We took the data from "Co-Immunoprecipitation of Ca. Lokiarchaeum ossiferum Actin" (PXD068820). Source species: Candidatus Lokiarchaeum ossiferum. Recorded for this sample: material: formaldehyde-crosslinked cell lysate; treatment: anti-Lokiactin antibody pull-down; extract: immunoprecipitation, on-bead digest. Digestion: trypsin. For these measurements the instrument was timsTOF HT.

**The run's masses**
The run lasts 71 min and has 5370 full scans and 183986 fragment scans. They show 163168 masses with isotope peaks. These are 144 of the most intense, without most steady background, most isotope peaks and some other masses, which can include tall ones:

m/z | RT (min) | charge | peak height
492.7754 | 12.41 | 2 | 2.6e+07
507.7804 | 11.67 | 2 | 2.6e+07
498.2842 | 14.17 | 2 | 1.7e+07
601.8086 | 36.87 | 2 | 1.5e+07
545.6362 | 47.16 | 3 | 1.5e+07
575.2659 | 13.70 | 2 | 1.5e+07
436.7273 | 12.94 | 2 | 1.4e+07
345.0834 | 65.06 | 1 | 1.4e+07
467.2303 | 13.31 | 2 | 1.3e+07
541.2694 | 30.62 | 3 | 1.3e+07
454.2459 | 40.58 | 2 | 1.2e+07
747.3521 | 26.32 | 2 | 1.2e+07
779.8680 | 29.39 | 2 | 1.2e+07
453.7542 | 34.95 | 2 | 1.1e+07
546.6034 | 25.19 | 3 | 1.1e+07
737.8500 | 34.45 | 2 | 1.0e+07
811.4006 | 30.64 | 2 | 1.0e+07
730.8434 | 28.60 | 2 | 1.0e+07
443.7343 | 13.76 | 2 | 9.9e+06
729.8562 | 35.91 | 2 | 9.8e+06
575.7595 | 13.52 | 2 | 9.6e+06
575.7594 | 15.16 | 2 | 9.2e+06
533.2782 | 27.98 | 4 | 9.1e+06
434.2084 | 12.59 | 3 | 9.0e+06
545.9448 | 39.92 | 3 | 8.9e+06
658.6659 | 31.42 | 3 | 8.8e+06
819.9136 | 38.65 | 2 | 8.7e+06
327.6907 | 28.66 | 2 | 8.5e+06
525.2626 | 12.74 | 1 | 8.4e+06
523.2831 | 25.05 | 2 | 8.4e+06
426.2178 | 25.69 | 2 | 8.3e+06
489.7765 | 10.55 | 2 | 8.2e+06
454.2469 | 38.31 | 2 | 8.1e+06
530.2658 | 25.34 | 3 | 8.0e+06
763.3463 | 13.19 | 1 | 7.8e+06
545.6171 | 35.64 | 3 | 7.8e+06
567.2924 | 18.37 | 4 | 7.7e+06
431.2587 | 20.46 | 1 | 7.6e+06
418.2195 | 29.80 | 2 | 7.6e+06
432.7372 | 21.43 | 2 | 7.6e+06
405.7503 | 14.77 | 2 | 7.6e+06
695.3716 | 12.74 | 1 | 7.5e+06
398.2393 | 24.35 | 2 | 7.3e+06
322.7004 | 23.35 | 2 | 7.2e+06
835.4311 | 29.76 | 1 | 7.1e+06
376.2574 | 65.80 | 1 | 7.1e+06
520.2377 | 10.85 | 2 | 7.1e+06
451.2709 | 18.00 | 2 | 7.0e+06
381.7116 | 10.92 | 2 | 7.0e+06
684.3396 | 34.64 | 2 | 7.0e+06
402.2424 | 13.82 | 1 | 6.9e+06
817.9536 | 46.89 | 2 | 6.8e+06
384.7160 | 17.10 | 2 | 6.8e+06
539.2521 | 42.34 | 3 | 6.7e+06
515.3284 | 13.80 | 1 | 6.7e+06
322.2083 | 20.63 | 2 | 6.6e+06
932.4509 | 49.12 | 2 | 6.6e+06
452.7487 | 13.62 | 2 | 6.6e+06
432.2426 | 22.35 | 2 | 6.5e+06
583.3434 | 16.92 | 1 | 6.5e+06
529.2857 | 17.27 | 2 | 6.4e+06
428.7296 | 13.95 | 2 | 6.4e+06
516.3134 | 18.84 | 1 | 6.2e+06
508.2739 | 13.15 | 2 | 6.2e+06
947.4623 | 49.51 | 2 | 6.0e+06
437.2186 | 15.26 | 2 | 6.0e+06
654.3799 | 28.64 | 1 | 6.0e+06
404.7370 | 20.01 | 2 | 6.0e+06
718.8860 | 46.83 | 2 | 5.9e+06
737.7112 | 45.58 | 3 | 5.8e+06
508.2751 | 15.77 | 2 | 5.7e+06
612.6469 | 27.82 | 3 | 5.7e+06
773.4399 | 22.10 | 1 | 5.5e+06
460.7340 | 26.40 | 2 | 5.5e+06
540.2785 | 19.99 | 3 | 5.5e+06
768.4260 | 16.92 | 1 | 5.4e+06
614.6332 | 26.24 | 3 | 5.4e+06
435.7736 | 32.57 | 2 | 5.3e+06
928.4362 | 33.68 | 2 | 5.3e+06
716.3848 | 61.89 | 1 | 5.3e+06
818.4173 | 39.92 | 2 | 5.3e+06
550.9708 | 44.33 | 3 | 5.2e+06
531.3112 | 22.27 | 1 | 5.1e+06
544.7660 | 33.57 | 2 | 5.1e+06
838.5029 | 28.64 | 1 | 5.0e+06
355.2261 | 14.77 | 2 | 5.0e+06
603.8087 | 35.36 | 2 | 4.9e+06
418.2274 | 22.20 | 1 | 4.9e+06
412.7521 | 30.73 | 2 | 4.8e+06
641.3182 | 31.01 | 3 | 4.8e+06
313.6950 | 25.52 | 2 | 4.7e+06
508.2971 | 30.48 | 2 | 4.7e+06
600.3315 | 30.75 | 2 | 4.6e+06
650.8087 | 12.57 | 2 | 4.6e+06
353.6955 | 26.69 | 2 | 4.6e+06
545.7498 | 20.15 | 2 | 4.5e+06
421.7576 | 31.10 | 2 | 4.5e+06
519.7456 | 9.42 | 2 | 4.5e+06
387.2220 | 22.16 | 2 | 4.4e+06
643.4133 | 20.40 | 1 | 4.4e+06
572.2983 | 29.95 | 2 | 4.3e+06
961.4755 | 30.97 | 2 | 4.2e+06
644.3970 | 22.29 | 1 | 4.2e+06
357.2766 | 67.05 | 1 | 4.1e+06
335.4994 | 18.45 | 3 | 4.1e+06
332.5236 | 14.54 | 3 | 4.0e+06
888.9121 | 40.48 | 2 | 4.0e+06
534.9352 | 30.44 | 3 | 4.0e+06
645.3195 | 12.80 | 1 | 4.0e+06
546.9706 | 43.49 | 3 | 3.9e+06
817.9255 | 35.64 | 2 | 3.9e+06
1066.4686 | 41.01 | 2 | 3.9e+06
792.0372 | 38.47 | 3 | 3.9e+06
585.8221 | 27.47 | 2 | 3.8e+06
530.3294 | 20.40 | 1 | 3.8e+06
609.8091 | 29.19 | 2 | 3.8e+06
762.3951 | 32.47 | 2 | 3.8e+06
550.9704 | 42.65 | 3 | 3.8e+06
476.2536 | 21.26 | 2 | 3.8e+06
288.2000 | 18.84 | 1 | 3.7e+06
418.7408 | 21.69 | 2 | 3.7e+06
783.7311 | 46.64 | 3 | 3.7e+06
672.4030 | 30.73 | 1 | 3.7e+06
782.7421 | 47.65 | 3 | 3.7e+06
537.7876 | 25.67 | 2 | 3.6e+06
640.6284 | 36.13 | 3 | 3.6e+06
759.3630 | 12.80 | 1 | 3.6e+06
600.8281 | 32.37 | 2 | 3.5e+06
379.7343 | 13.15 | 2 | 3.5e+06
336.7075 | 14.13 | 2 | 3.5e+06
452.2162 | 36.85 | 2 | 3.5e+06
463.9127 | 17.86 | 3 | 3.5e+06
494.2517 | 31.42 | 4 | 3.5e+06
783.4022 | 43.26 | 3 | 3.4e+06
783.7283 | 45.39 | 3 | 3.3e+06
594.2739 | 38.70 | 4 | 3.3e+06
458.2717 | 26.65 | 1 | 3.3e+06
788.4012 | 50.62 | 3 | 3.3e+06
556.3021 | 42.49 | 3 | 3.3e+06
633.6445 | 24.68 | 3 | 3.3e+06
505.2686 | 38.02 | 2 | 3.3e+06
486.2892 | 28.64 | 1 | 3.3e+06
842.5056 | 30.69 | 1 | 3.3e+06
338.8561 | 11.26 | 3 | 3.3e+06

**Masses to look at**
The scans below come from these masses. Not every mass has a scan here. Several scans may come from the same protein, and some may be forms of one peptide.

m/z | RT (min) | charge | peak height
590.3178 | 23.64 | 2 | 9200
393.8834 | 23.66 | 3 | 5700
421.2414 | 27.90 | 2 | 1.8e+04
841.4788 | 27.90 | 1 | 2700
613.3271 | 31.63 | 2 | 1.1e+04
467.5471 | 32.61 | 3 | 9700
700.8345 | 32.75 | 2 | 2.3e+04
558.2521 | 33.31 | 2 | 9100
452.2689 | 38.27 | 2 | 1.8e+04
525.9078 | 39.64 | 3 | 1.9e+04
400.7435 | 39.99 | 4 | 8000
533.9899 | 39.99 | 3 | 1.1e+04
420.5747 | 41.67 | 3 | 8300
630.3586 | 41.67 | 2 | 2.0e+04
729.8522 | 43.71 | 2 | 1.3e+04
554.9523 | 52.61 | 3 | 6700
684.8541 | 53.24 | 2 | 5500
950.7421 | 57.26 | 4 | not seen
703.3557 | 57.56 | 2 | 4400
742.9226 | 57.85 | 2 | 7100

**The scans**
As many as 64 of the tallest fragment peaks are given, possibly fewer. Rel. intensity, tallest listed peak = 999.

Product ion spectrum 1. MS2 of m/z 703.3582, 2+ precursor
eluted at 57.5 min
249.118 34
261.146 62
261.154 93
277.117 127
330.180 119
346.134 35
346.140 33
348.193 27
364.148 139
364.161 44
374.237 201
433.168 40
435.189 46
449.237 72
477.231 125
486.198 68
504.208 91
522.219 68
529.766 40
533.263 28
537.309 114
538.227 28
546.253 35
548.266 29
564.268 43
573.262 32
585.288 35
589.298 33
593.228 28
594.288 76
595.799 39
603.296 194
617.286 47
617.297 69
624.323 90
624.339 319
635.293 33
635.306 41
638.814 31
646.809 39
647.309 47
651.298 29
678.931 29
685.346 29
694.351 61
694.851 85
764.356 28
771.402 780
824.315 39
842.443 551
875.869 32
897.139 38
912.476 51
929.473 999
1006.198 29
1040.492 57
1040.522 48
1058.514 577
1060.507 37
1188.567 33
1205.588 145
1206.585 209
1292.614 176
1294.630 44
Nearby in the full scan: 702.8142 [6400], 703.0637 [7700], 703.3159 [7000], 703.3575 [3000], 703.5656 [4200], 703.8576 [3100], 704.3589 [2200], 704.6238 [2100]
Proposed peptide: LSFESAFSYLGGK, 99%
Source protein: Aspartate carbamoyltransferase (pyrB, A0ABY6HQW9)
Fragment ions:
929.47	y9
771.40	y7
1058.51	y10
842.44	y8
624.34	y6
1206.59	y11+i
374.24	y4
603.30	y11(2+)
1292.61	y12
1205.59	y11
364.15	internal SFE
277.12	internal FE
477.23	b4
330.18	b3-18
537.31	y5
261.15	y3
694.85	prec-17(2+)
594.29	y11-18(2+)
449.24	a4
617.30	b6-18
694.35	prec-18(2+)
1040.49	y10-18
647.31	y12(2+)+i
435.19	internal FESA
564.27	b5
635.31	b6
529.77	y10(2+)
646.81	y12(2+)
546.25	b5-18
1188.57	y11-17
346.14	internal SFE-18
764.36	b7-18
348.19	b3

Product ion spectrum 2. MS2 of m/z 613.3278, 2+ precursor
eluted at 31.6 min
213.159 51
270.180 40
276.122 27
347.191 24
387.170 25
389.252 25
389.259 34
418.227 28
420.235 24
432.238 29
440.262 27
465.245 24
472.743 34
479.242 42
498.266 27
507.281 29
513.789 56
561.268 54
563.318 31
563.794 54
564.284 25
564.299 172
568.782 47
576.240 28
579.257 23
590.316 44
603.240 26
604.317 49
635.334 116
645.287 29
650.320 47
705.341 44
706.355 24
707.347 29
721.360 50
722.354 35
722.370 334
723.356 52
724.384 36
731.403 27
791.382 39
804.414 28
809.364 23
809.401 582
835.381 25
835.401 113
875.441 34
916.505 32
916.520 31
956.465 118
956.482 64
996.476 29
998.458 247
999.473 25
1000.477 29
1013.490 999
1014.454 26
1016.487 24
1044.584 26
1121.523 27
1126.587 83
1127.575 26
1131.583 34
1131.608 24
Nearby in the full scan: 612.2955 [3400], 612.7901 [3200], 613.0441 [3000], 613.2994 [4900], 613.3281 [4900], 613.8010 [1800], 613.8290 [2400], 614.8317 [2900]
Proposed peptide: VIGFSSAGSSSVK, 99%
Source protein: Aspartate carbamoyltransferase (pyrB, A0ABY6HQW9)
Fragment ions:
1013.49	y11
809.40	y9
722.37	y8
564.30	y6
956.47	y10
635.33	y7
1126.59	y12
563.79	y12(2+)
213.16	b2
604.32	prec-18(2+)
705.34	y8-17
270.18	b3
791.38	y9-18
875.44	b10-18
996.48	y11-17
507.28	y5
Likely interfering peptide: TLKGETTTEAVDAATAEK [z=3] - y3 347.19, y6 590.32, y8 804.41, b11 1131.58

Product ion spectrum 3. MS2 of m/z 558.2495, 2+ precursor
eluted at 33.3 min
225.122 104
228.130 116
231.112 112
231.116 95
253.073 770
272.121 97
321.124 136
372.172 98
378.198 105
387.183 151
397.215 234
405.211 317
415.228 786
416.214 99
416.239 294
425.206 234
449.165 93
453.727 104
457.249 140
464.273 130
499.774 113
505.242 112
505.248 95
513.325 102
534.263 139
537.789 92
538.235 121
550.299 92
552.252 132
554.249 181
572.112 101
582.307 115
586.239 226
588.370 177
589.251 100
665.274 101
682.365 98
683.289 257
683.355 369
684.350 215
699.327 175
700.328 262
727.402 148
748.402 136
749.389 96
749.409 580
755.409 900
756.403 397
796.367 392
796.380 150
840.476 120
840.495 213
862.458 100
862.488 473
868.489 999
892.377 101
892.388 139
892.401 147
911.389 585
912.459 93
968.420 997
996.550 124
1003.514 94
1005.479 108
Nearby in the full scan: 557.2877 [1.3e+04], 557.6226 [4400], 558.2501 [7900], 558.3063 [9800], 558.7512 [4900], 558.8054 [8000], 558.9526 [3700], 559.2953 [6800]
Proposed peptide: FGDLEEYDK, 99%
Source protein: Aspartate carbamoyltransferase (pyrB, A0ABY6HQW9)
Fragment ions:
968.42	y8
911.39	y7
796.37	y6
683.29	y5
425.21	y3
554.25	y4
665.27	y5-18

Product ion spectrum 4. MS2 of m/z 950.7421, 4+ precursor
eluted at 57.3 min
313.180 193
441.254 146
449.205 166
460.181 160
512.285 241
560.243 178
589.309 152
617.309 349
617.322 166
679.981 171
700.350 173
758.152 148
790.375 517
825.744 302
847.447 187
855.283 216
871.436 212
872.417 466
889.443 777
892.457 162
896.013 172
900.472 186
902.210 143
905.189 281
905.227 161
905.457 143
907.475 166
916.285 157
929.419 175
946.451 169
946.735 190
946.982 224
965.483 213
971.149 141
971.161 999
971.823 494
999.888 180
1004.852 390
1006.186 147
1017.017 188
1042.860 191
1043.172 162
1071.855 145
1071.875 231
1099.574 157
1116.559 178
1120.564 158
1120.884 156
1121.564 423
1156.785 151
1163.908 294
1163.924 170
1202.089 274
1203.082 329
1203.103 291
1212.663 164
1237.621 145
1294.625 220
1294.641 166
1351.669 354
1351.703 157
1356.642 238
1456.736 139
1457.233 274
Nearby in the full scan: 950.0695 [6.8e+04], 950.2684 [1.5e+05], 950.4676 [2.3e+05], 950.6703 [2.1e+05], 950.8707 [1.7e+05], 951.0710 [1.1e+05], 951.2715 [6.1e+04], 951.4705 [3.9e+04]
Proposed peptide: LAQQFSDVPIINAGNGSQEHPTQGLLDC[+57.0215]LAIHDLK, 90%
Source protein: Aspartate carbamoyltransferase (pyrB, A0ABY6HQW9)
Fragment ions:
971.16	y27(3+)
889.44	b8
790.38	b7
872.42	b8-17
1202.09	y22(2+)
512.29	y4
1294.63	y24(2+)
871.44	b8-18
847.45	y15(2+)
1116.56	y20(2+)
449.21	internal FSDV
907.48	y16-17(2+)
1212.66	b11
1120.56	y31(3+)
1099.57	b10
1237.62	y23(2+)

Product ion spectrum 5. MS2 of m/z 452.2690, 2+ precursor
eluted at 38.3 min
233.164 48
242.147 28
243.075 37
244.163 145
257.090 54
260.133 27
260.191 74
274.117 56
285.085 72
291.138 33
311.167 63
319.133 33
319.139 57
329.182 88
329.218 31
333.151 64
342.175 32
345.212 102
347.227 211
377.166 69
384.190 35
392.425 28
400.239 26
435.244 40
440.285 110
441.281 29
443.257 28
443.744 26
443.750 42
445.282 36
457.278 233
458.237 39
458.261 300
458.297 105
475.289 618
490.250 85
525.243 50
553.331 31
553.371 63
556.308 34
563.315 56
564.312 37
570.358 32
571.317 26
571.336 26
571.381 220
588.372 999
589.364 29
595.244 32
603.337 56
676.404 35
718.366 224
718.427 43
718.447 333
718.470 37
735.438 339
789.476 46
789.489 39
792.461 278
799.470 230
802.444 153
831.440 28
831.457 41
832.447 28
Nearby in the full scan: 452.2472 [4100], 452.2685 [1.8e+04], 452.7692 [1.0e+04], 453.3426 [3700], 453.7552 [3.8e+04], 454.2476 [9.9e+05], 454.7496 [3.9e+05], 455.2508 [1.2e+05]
Proposed peptide: NAFILTPK, 99%
Source protein: Aspartate carbamoyltransferase (pyrB, A0ABY6HQW9)
Fragment ions:
718.45	y6
571.38	y5
244.16	y2
440.29	y4-18
458.30	y4
345.21	y3
333.15	b3
553.37	y5-18
443.75	prec-17(2+)
789.49	y7
443.26	prec-18(2+)

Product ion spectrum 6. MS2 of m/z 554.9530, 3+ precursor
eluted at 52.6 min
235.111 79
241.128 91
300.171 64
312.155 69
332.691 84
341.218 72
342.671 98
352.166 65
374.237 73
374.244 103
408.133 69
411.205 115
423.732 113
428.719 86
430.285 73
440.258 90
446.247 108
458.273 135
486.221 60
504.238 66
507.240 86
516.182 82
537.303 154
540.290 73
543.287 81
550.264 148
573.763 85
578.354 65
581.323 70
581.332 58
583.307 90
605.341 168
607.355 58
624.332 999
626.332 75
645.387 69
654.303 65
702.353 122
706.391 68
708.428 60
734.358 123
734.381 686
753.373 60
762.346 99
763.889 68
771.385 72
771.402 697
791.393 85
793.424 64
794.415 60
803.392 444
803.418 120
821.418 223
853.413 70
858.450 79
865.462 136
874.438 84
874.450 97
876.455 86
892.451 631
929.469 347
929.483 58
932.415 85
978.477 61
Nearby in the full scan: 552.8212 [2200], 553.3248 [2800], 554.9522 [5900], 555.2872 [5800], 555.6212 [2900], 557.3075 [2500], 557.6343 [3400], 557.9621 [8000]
Against scan 1, the neutral mass is about 257.14 Da heavier. Recurring here: that scan's y4, y5, y6, y7 and y9. Shifted by that mass: scan 1's b3 to 605.34 (b5 here), b4 to 734.38 (b6 here), b5 to 821.42 (b7 here), b6 to 892.45 (b8 here).
Proposed peptide: TRLSFESAFSYLGGK, 99%
Source protein: Aspartate carbamoyltransferase (pyrB, A0ABY6HQW9)
Fragment ions:
624.33	y6
771.40	y7
734.38	b6
892.45	b8
803.39	b7-18
929.47	y9
821.42	b7
605.34	b5
537.30	y5
458.27	b4
411.21	b7(2+)
241.13	b2-17
440.26	b4-18
874.44	b8-18
374.24	y4
706.39	a6
793.42	a7

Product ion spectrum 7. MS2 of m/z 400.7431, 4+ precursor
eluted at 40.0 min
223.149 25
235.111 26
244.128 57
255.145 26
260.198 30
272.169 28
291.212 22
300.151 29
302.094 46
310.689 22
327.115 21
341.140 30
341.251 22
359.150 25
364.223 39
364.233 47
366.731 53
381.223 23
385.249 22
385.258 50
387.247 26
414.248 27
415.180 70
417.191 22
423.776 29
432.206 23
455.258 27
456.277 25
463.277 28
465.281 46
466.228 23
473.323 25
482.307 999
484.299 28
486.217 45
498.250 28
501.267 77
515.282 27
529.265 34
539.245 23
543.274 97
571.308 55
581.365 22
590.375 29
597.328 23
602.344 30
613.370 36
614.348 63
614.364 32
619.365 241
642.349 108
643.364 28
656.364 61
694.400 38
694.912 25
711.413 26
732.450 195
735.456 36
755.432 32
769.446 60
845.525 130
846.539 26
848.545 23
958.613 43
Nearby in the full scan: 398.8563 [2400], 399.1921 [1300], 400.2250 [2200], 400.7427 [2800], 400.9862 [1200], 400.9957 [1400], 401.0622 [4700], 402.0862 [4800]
Proposed peptide: LVKDDAIILHPLPR, 99%
Source protein: Aspartate carbamoyltransferase (pyrB, A0ABY6HQW9)
Fragment ions:
482.31	y4
619.37	y5
732.45	y6
845.53	y7
642.35	b6
415.18	internal DDAI
614.35	a6
244.13	internal KD
571.31	b5
366.73	y6(2+)
385.26	y3
364.23	internal ILH
465.28	y4-17
958.61	y8
694.40	y12(2+)
755.43	b7
602.34	y5-17
272.17	y2
463.28	y12(3+)
255.15	y2-17
456.28	b4
341.25	b3

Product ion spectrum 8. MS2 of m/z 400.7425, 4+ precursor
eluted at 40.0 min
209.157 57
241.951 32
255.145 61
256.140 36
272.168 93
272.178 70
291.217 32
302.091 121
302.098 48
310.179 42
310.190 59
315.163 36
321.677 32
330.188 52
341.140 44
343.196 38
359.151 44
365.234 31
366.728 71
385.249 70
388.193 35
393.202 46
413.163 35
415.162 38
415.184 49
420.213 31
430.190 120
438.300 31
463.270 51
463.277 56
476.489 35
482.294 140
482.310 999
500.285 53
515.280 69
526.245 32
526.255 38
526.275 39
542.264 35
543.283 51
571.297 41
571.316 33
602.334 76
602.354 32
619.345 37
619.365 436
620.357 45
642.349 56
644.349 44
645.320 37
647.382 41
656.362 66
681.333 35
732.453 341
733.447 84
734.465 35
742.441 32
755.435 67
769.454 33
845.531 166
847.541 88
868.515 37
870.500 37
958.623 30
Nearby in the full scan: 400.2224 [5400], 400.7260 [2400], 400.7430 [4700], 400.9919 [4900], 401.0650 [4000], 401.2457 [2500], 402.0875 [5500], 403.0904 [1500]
Same precursor as scan 7 and at about the same time. The peaks in common include that scan's y3, y4, y5, y6, y6(2+), y7, y8 and y12(3+).
Proposed peptide: LVKDDAIILHPLPR, 99%
Source protein: Aspartate carbamoyltransferase (pyrB, A0ABY6HQW9)
Fragment ions:
482.31	y4
619.37	y5
732.45	y6
845.53	y7
482.29	b9-18(2+)
430.19	internal KDDA
272.17	y2
602.33	y5-17
366.73	y6(2+)
385.25	y3
755.44	b7
255.15	y2-17
310.19	y5(2+)
642.35	b6
463.27	y12(3+)
415.18	internal DDAI
302.10	internal DDA
343.20	internal VKD
868.52	b8
571.32	b5
321.68	b6(2+)
958.62	y8

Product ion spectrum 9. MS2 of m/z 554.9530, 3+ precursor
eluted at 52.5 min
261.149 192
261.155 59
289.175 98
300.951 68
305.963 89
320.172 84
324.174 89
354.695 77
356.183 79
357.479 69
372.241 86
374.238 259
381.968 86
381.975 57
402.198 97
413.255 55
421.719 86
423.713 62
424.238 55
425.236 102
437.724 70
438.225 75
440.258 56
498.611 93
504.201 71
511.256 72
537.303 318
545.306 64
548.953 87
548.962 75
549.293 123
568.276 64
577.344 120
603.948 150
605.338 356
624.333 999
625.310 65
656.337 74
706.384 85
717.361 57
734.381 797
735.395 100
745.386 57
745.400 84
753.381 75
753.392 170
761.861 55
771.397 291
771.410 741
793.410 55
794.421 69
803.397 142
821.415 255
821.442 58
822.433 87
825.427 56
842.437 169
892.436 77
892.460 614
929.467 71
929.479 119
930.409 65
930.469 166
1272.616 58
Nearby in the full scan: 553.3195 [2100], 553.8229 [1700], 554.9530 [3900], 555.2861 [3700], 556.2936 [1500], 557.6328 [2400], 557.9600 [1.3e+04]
The same precursor as scan 6 and at about the same time. Recurring here: scan 6's b6, b7, b8, y4, y5, y6, y7 and y9.
Proposed peptide: TRLSFESAFSYLGGK, 99%
Source protein: Aspartate carbamoyltransferase (pyrB, A0ABY6HQW9)
Fragment ions:
624.33	y6
734.38	b6
892.46	b8
605.34	b5
537.30	y5
771.40	y7
374.24	y4
821.42	b7
753.39	y7-18
842.44	y8
803.40	b7-18
549.29	prec-18(3+)+i
577.34	a5
548.95	prec-18(3+)
421.72	y8(2+)
706.38	a6
438.23	b8-18(2+)+i
511.26	b9-18(2+)
929.47	y9
437.72	b8-18(2+)
261.16	y3
717.36	b6-17
440.26	b4-18

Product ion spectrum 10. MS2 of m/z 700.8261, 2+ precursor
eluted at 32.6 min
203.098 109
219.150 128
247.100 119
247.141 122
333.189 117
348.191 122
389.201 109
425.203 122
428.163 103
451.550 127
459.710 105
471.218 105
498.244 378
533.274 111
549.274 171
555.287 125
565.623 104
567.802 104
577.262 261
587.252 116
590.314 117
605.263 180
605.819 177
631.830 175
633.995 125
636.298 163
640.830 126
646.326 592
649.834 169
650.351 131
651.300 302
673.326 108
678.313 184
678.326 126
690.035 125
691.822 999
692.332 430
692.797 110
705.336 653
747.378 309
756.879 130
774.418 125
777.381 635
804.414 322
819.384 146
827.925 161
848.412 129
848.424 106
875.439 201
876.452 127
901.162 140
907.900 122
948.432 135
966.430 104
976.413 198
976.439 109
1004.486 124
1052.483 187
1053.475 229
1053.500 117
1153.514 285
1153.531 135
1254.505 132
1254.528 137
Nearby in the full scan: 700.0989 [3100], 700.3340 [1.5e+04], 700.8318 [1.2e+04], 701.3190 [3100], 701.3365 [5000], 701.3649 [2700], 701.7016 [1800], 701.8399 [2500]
Proposed peptide: ERFGDLEEYDK, 90%
Source protein: Aspartate carbamoyltransferase (pyrB, A0ABY6HQW9)
Fragment ions:
605.26	b5
636.30	y10(2+)
1254.53	b10
425.20	y3
587.25	b5-18
976.44	b8

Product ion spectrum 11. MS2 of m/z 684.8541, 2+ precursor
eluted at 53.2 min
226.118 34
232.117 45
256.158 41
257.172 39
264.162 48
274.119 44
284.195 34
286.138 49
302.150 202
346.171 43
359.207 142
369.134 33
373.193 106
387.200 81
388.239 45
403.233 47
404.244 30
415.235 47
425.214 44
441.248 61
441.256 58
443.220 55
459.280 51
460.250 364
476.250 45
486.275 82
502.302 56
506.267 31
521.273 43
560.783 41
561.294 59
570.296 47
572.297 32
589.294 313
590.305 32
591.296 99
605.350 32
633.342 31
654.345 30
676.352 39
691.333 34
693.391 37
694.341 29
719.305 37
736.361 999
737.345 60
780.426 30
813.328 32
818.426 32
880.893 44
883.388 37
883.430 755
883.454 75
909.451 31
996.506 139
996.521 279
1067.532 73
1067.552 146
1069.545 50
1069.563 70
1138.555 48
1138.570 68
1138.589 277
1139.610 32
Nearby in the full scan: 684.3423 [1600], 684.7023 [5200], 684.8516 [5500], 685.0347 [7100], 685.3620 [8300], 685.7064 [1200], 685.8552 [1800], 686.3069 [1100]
Proposed peptide: VMAALFFEPSTR, 99%
Source protein: Aspartate carbamoyltransferase (pyrB, A0ABY6HQW9)
Fragment ions:
736.36	y6
883.43	y7
460.25	y4
589.29	y5
996.52	y8
1138.59	y10
302.15	b3
1067.55	y9
373.19	b4
486.28	b5
443.22	y4-17
286.14	internal PST
403.23	internal AALF
346.17	y3-17
605.35	a6
633.34	b6
909.45	b8

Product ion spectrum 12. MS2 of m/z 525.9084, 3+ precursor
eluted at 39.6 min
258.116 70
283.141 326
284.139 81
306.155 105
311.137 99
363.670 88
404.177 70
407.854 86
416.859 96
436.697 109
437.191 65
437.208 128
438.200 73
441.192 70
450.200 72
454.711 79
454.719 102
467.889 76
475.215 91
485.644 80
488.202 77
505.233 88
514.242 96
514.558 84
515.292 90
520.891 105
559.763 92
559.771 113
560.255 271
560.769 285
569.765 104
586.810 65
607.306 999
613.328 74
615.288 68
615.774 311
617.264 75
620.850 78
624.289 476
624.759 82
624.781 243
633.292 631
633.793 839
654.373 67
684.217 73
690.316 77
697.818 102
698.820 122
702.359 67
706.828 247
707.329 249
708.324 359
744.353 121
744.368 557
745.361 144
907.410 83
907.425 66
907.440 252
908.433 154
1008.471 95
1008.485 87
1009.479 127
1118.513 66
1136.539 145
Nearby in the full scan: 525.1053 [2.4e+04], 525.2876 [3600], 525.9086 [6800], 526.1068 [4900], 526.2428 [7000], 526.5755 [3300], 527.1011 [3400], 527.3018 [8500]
Proposed peptide: YFEQTYHGLMMR, 99%
Source protein: Aspartate carbamoyltransferase (pyrB, A0ABY6HQW9)
Fragment ions:
607.31	y5
633.79	y10(2+)+i
633.29	y10(2+)
744.37	y6
624.29	y10-18(2+)
283.14	a2
560.26	y9-17(2+)
707.33	y11(2+)+i
706.83	y11(2+)
624.78	y10-17(2+)
1136.54	y9
437.21	y3
306.16	y2
697.82	y11-18(2+)
311.14	b2
1008.47	y8
559.76	y9-18(2+)
907.43	y7
1118.51	y9-18

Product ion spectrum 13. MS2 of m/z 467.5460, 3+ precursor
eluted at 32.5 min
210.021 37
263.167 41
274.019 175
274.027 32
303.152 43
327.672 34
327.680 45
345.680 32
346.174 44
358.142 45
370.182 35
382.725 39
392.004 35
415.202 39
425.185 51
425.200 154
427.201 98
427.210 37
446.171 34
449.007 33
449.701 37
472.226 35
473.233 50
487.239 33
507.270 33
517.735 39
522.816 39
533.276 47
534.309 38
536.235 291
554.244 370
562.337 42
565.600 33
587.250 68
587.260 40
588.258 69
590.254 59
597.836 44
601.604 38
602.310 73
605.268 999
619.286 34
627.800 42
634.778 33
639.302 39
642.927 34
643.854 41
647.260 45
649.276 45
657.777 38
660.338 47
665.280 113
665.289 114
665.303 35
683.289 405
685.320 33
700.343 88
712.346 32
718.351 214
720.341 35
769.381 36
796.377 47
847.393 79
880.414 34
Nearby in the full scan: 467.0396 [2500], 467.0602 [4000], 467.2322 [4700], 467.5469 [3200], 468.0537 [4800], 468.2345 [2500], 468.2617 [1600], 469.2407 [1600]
Compared with scan 3, the neutral mass is about 285.13 Da heavier. Recurring here: scan 3's y3, y4, y5 and y6.
Proposed peptide: ERFGDLEEYDK, 90%
Source protein: Aspartate carbamoyltransferase (pyrB, A0ABY6HQW9)
Fragment ions:
605.27	b5
683.29	y5
554.24	y4
536.24	y4-18
718.35	b6
425.20	y3
665.28	y5-18
700.34	b6-18
847.39	b7
796.38	y6
587.26	b5-18
472.23	b4-18

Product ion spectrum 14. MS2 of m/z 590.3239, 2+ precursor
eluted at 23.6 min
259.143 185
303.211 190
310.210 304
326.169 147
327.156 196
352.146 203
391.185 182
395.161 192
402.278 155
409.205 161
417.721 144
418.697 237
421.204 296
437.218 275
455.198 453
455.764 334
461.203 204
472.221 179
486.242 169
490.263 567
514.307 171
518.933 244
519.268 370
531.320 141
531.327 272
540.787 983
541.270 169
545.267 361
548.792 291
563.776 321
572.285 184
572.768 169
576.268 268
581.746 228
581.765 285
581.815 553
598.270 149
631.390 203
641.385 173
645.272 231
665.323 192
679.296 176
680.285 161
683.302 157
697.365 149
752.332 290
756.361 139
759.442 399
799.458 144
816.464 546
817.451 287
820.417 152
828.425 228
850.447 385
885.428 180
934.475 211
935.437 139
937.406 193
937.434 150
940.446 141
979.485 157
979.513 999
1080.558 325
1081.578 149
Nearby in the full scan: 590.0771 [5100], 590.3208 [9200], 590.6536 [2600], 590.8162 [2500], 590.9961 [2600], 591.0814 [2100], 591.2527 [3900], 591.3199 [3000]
Proposed peptide: VTYGEVEVRK, 99%
Source protein: Peptide chain release factor subunit 1 (prf1, A0ABY6HU02)
Fragment ions:
979.51	y8
540.79	y9(2+)
490.26	y8(2+)
581.82	prec-17(2+)
816.46	y7
759.44	y6
1080.56	y9
421.20	b4
531.33	y4
303.21	y2
514.31	y4-17
402.28	y3

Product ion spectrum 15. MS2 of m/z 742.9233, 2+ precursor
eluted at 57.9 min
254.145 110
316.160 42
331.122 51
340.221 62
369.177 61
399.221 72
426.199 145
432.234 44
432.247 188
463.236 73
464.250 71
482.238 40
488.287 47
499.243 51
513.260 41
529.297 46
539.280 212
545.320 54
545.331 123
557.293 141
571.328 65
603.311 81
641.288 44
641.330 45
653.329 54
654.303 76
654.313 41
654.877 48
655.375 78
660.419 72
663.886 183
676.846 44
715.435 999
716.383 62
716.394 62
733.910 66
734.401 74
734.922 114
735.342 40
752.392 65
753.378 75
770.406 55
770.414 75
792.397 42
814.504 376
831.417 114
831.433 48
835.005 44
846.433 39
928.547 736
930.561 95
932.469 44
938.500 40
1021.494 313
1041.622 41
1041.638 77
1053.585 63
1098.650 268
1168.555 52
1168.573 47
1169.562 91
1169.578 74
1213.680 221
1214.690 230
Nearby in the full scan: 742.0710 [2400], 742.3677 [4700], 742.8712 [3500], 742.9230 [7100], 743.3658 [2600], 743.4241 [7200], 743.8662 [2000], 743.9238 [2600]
Proposed peptide: GTLDGLNVGLIGDLK, 99%
Source protein: Aspartate carbamoyltransferase (pyrB, A0ABY6HQW9)
Fragment ions:
715.44	y7
928.55	y9
814.50	y8
1098.65	y11
1214.69	y12+i
1213.68	y12
539.28	b6-18
432.25	y4
663.89	y13(2+)
426.20	b5-18
557.29	b6
545.33	y5
655.38	y13-17(2+)
1041.64	y10
753.38	b8-17
734.40	prec-17(2+)
399.22	internal LDGL
733.91	prec-18(2+)
752.39	b8-18
1053.59	b11
369.18	b4-18
770.41	b8
653.33	b7-18
654.88	y13-18(2+)
529.30	a6
654.31	b7-17

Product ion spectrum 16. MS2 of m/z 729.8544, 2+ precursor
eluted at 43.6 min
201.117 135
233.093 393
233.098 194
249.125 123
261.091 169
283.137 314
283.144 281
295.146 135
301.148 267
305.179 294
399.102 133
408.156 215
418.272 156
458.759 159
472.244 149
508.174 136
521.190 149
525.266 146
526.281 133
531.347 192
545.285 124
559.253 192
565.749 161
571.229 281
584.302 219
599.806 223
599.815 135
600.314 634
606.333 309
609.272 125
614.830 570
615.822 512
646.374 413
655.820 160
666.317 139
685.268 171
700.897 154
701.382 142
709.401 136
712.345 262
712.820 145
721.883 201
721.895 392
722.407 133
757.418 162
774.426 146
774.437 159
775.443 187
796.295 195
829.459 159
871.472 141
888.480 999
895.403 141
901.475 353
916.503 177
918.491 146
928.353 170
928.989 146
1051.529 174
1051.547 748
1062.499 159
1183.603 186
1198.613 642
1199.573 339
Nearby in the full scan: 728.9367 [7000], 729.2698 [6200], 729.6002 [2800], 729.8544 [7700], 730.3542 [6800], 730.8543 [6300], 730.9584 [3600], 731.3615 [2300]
Proposed peptide: MEFYNQDIISAK, 99%
Source protein: Aspartate carbamoyltransferase (pyrB, A0ABY6HQW9)
Fragment ions:
888.48	y8
1051.55	y9
1198.61	y10
646.37	y6
305.18	y3
571.23	b4
599.81	y10(2+)
408.16	b3
796.30	b6-17
233.10	a2
531.35	y5
685.27	b5
928.35	b7
261.09	b2
757.42	y7-17
655.82	y11-17(2+)
774.44	y7
418.27	y4
526.28	y9(2+)

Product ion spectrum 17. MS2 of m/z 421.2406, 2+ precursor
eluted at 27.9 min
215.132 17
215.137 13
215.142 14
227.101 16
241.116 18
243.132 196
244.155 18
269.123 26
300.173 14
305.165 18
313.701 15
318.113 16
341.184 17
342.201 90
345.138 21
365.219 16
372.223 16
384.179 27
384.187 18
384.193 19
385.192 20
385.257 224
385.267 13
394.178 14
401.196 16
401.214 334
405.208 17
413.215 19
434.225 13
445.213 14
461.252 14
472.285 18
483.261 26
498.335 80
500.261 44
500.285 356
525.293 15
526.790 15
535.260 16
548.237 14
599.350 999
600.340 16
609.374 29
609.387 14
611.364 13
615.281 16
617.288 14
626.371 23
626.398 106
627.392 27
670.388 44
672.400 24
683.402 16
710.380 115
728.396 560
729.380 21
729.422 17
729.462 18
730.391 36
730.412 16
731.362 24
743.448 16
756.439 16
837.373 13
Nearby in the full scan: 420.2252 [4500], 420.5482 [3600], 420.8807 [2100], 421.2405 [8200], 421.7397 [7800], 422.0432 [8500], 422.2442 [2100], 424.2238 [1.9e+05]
Proposed peptide: LEVVPER, 98%
Source protein: CoB--CoM heterodisulfide reductase iron-sulfur subunit A (NEF87_004622, A0ABY6I188)
Fragment ions:
599.35	y5
728.40	y6
500.29	y4
401.21	y3
243.13	b2
710.38	y6-18
342.20	b3
483.26	y4-17
384.19	y3-17
227.10	internal PE
215.14	a2

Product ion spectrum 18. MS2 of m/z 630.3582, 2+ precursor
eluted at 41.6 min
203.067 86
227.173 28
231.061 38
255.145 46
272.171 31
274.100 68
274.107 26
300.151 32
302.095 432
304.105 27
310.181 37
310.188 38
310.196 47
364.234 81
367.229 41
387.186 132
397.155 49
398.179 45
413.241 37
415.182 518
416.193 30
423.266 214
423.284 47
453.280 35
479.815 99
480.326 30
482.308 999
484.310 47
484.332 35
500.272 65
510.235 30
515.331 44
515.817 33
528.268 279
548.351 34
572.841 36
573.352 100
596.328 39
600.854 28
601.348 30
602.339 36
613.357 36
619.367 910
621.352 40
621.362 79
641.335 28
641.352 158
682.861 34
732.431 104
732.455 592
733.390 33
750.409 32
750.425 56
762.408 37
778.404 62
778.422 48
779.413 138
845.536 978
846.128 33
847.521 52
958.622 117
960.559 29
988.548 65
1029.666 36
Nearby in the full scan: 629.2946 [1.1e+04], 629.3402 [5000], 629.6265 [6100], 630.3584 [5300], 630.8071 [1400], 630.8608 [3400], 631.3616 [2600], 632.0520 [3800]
Against scan 8, this peptide measures about 340.24 Da lighter. The peaks in common include that scan's y2, y4, y5, y5(2+), y6, y7 and y8. Moved by the same mass: that scan's b8 to 528.27 (b5 here).
Proposed peptide: DDAIILHPLPR, 99%
Source protein: Aspartate carbamoyltransferase (pyrB, A0ABY6HQW9)
Fragment ions:
482.31	y4
845.54	y7
619.37	y5
732.46	y6
415.18	b4
302.10	b3
528.27	b5
423.27	y7(2+)
641.35	b6
387.19	a4
958.62	y8
479.82	y8(2+)
203.07	a2
364.23	internal ILH
988.55	b9
500.27	a5
778.40	b7
255.15	y2-17
515.33	y9(2+)
621.35	prec-18(2+)
310.19	y5(2+)
231.06	b2
413.24	internal DAII
602.34	y5-17
613.36	a6
572.84	y10(2+)
1029.67	y9
272.17	y2
227.17	internal II
274.11	a3

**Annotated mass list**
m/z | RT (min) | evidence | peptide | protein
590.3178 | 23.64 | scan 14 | VTYGEVEVRK | prf1
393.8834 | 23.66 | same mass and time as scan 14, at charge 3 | VTYGEVEVRK | prf1
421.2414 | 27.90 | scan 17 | LEVVPER | CoB--CoM heterodisulfide reductase iron-sulfur subunit A (A0ABY6I188)
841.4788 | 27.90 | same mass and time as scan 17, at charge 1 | LEVVPER | CoB--CoM heterodisulfide reductase iron-sulfur subunit A (A0ABY6I188)
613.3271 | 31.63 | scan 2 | VIGFSSAGSSSVK | pyrB
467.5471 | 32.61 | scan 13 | ERFGDLEEYDK | pyrB
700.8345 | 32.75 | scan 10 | ERFGDLEEYDK | pyrB
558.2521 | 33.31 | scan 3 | FGDLEEYDK | pyrB
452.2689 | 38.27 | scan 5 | NAFILTPK | pyrB
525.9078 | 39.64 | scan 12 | YFEQTYHGLMMR | pyrB
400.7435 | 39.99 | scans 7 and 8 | LVKDDAIILHPLPR | pyrB
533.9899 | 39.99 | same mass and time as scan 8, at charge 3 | LVKDDAIILHPLPR | pyrB
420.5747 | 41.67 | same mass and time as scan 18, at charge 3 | DDAIILHPLPR | pyrB
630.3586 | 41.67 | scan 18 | DDAIILHPLPR | pyrB
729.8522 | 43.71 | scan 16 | MEFYNQDIISAK | pyrB
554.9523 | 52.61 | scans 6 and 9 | TRLSFESAFSYLGGK | pyrB
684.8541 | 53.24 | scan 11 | VMAALFFEPSTR | pyrB
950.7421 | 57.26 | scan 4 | LAQQFSDVPIINAGNGSQEHPTQGLLDC[+57.0215]LAIHDLK | pyrB
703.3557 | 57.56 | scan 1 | LSFESAFSYLGGK | pyrB
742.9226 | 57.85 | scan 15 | GTLDGLNVGLIGDLK | pyrB

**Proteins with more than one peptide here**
- Scans 1, 2, 3, 4, 5, 6, 7, 8, 9, 10, 11, 12, 13, 15, 16 and 18: 13 peptides of Aspartate carbamoyltransferase (pyrB, A0ABY6HQW9). These scans cover residues 14-25, 57-96, 127-176, 244-254, 257-264, 268-281 and 297-308 of its 321 residues.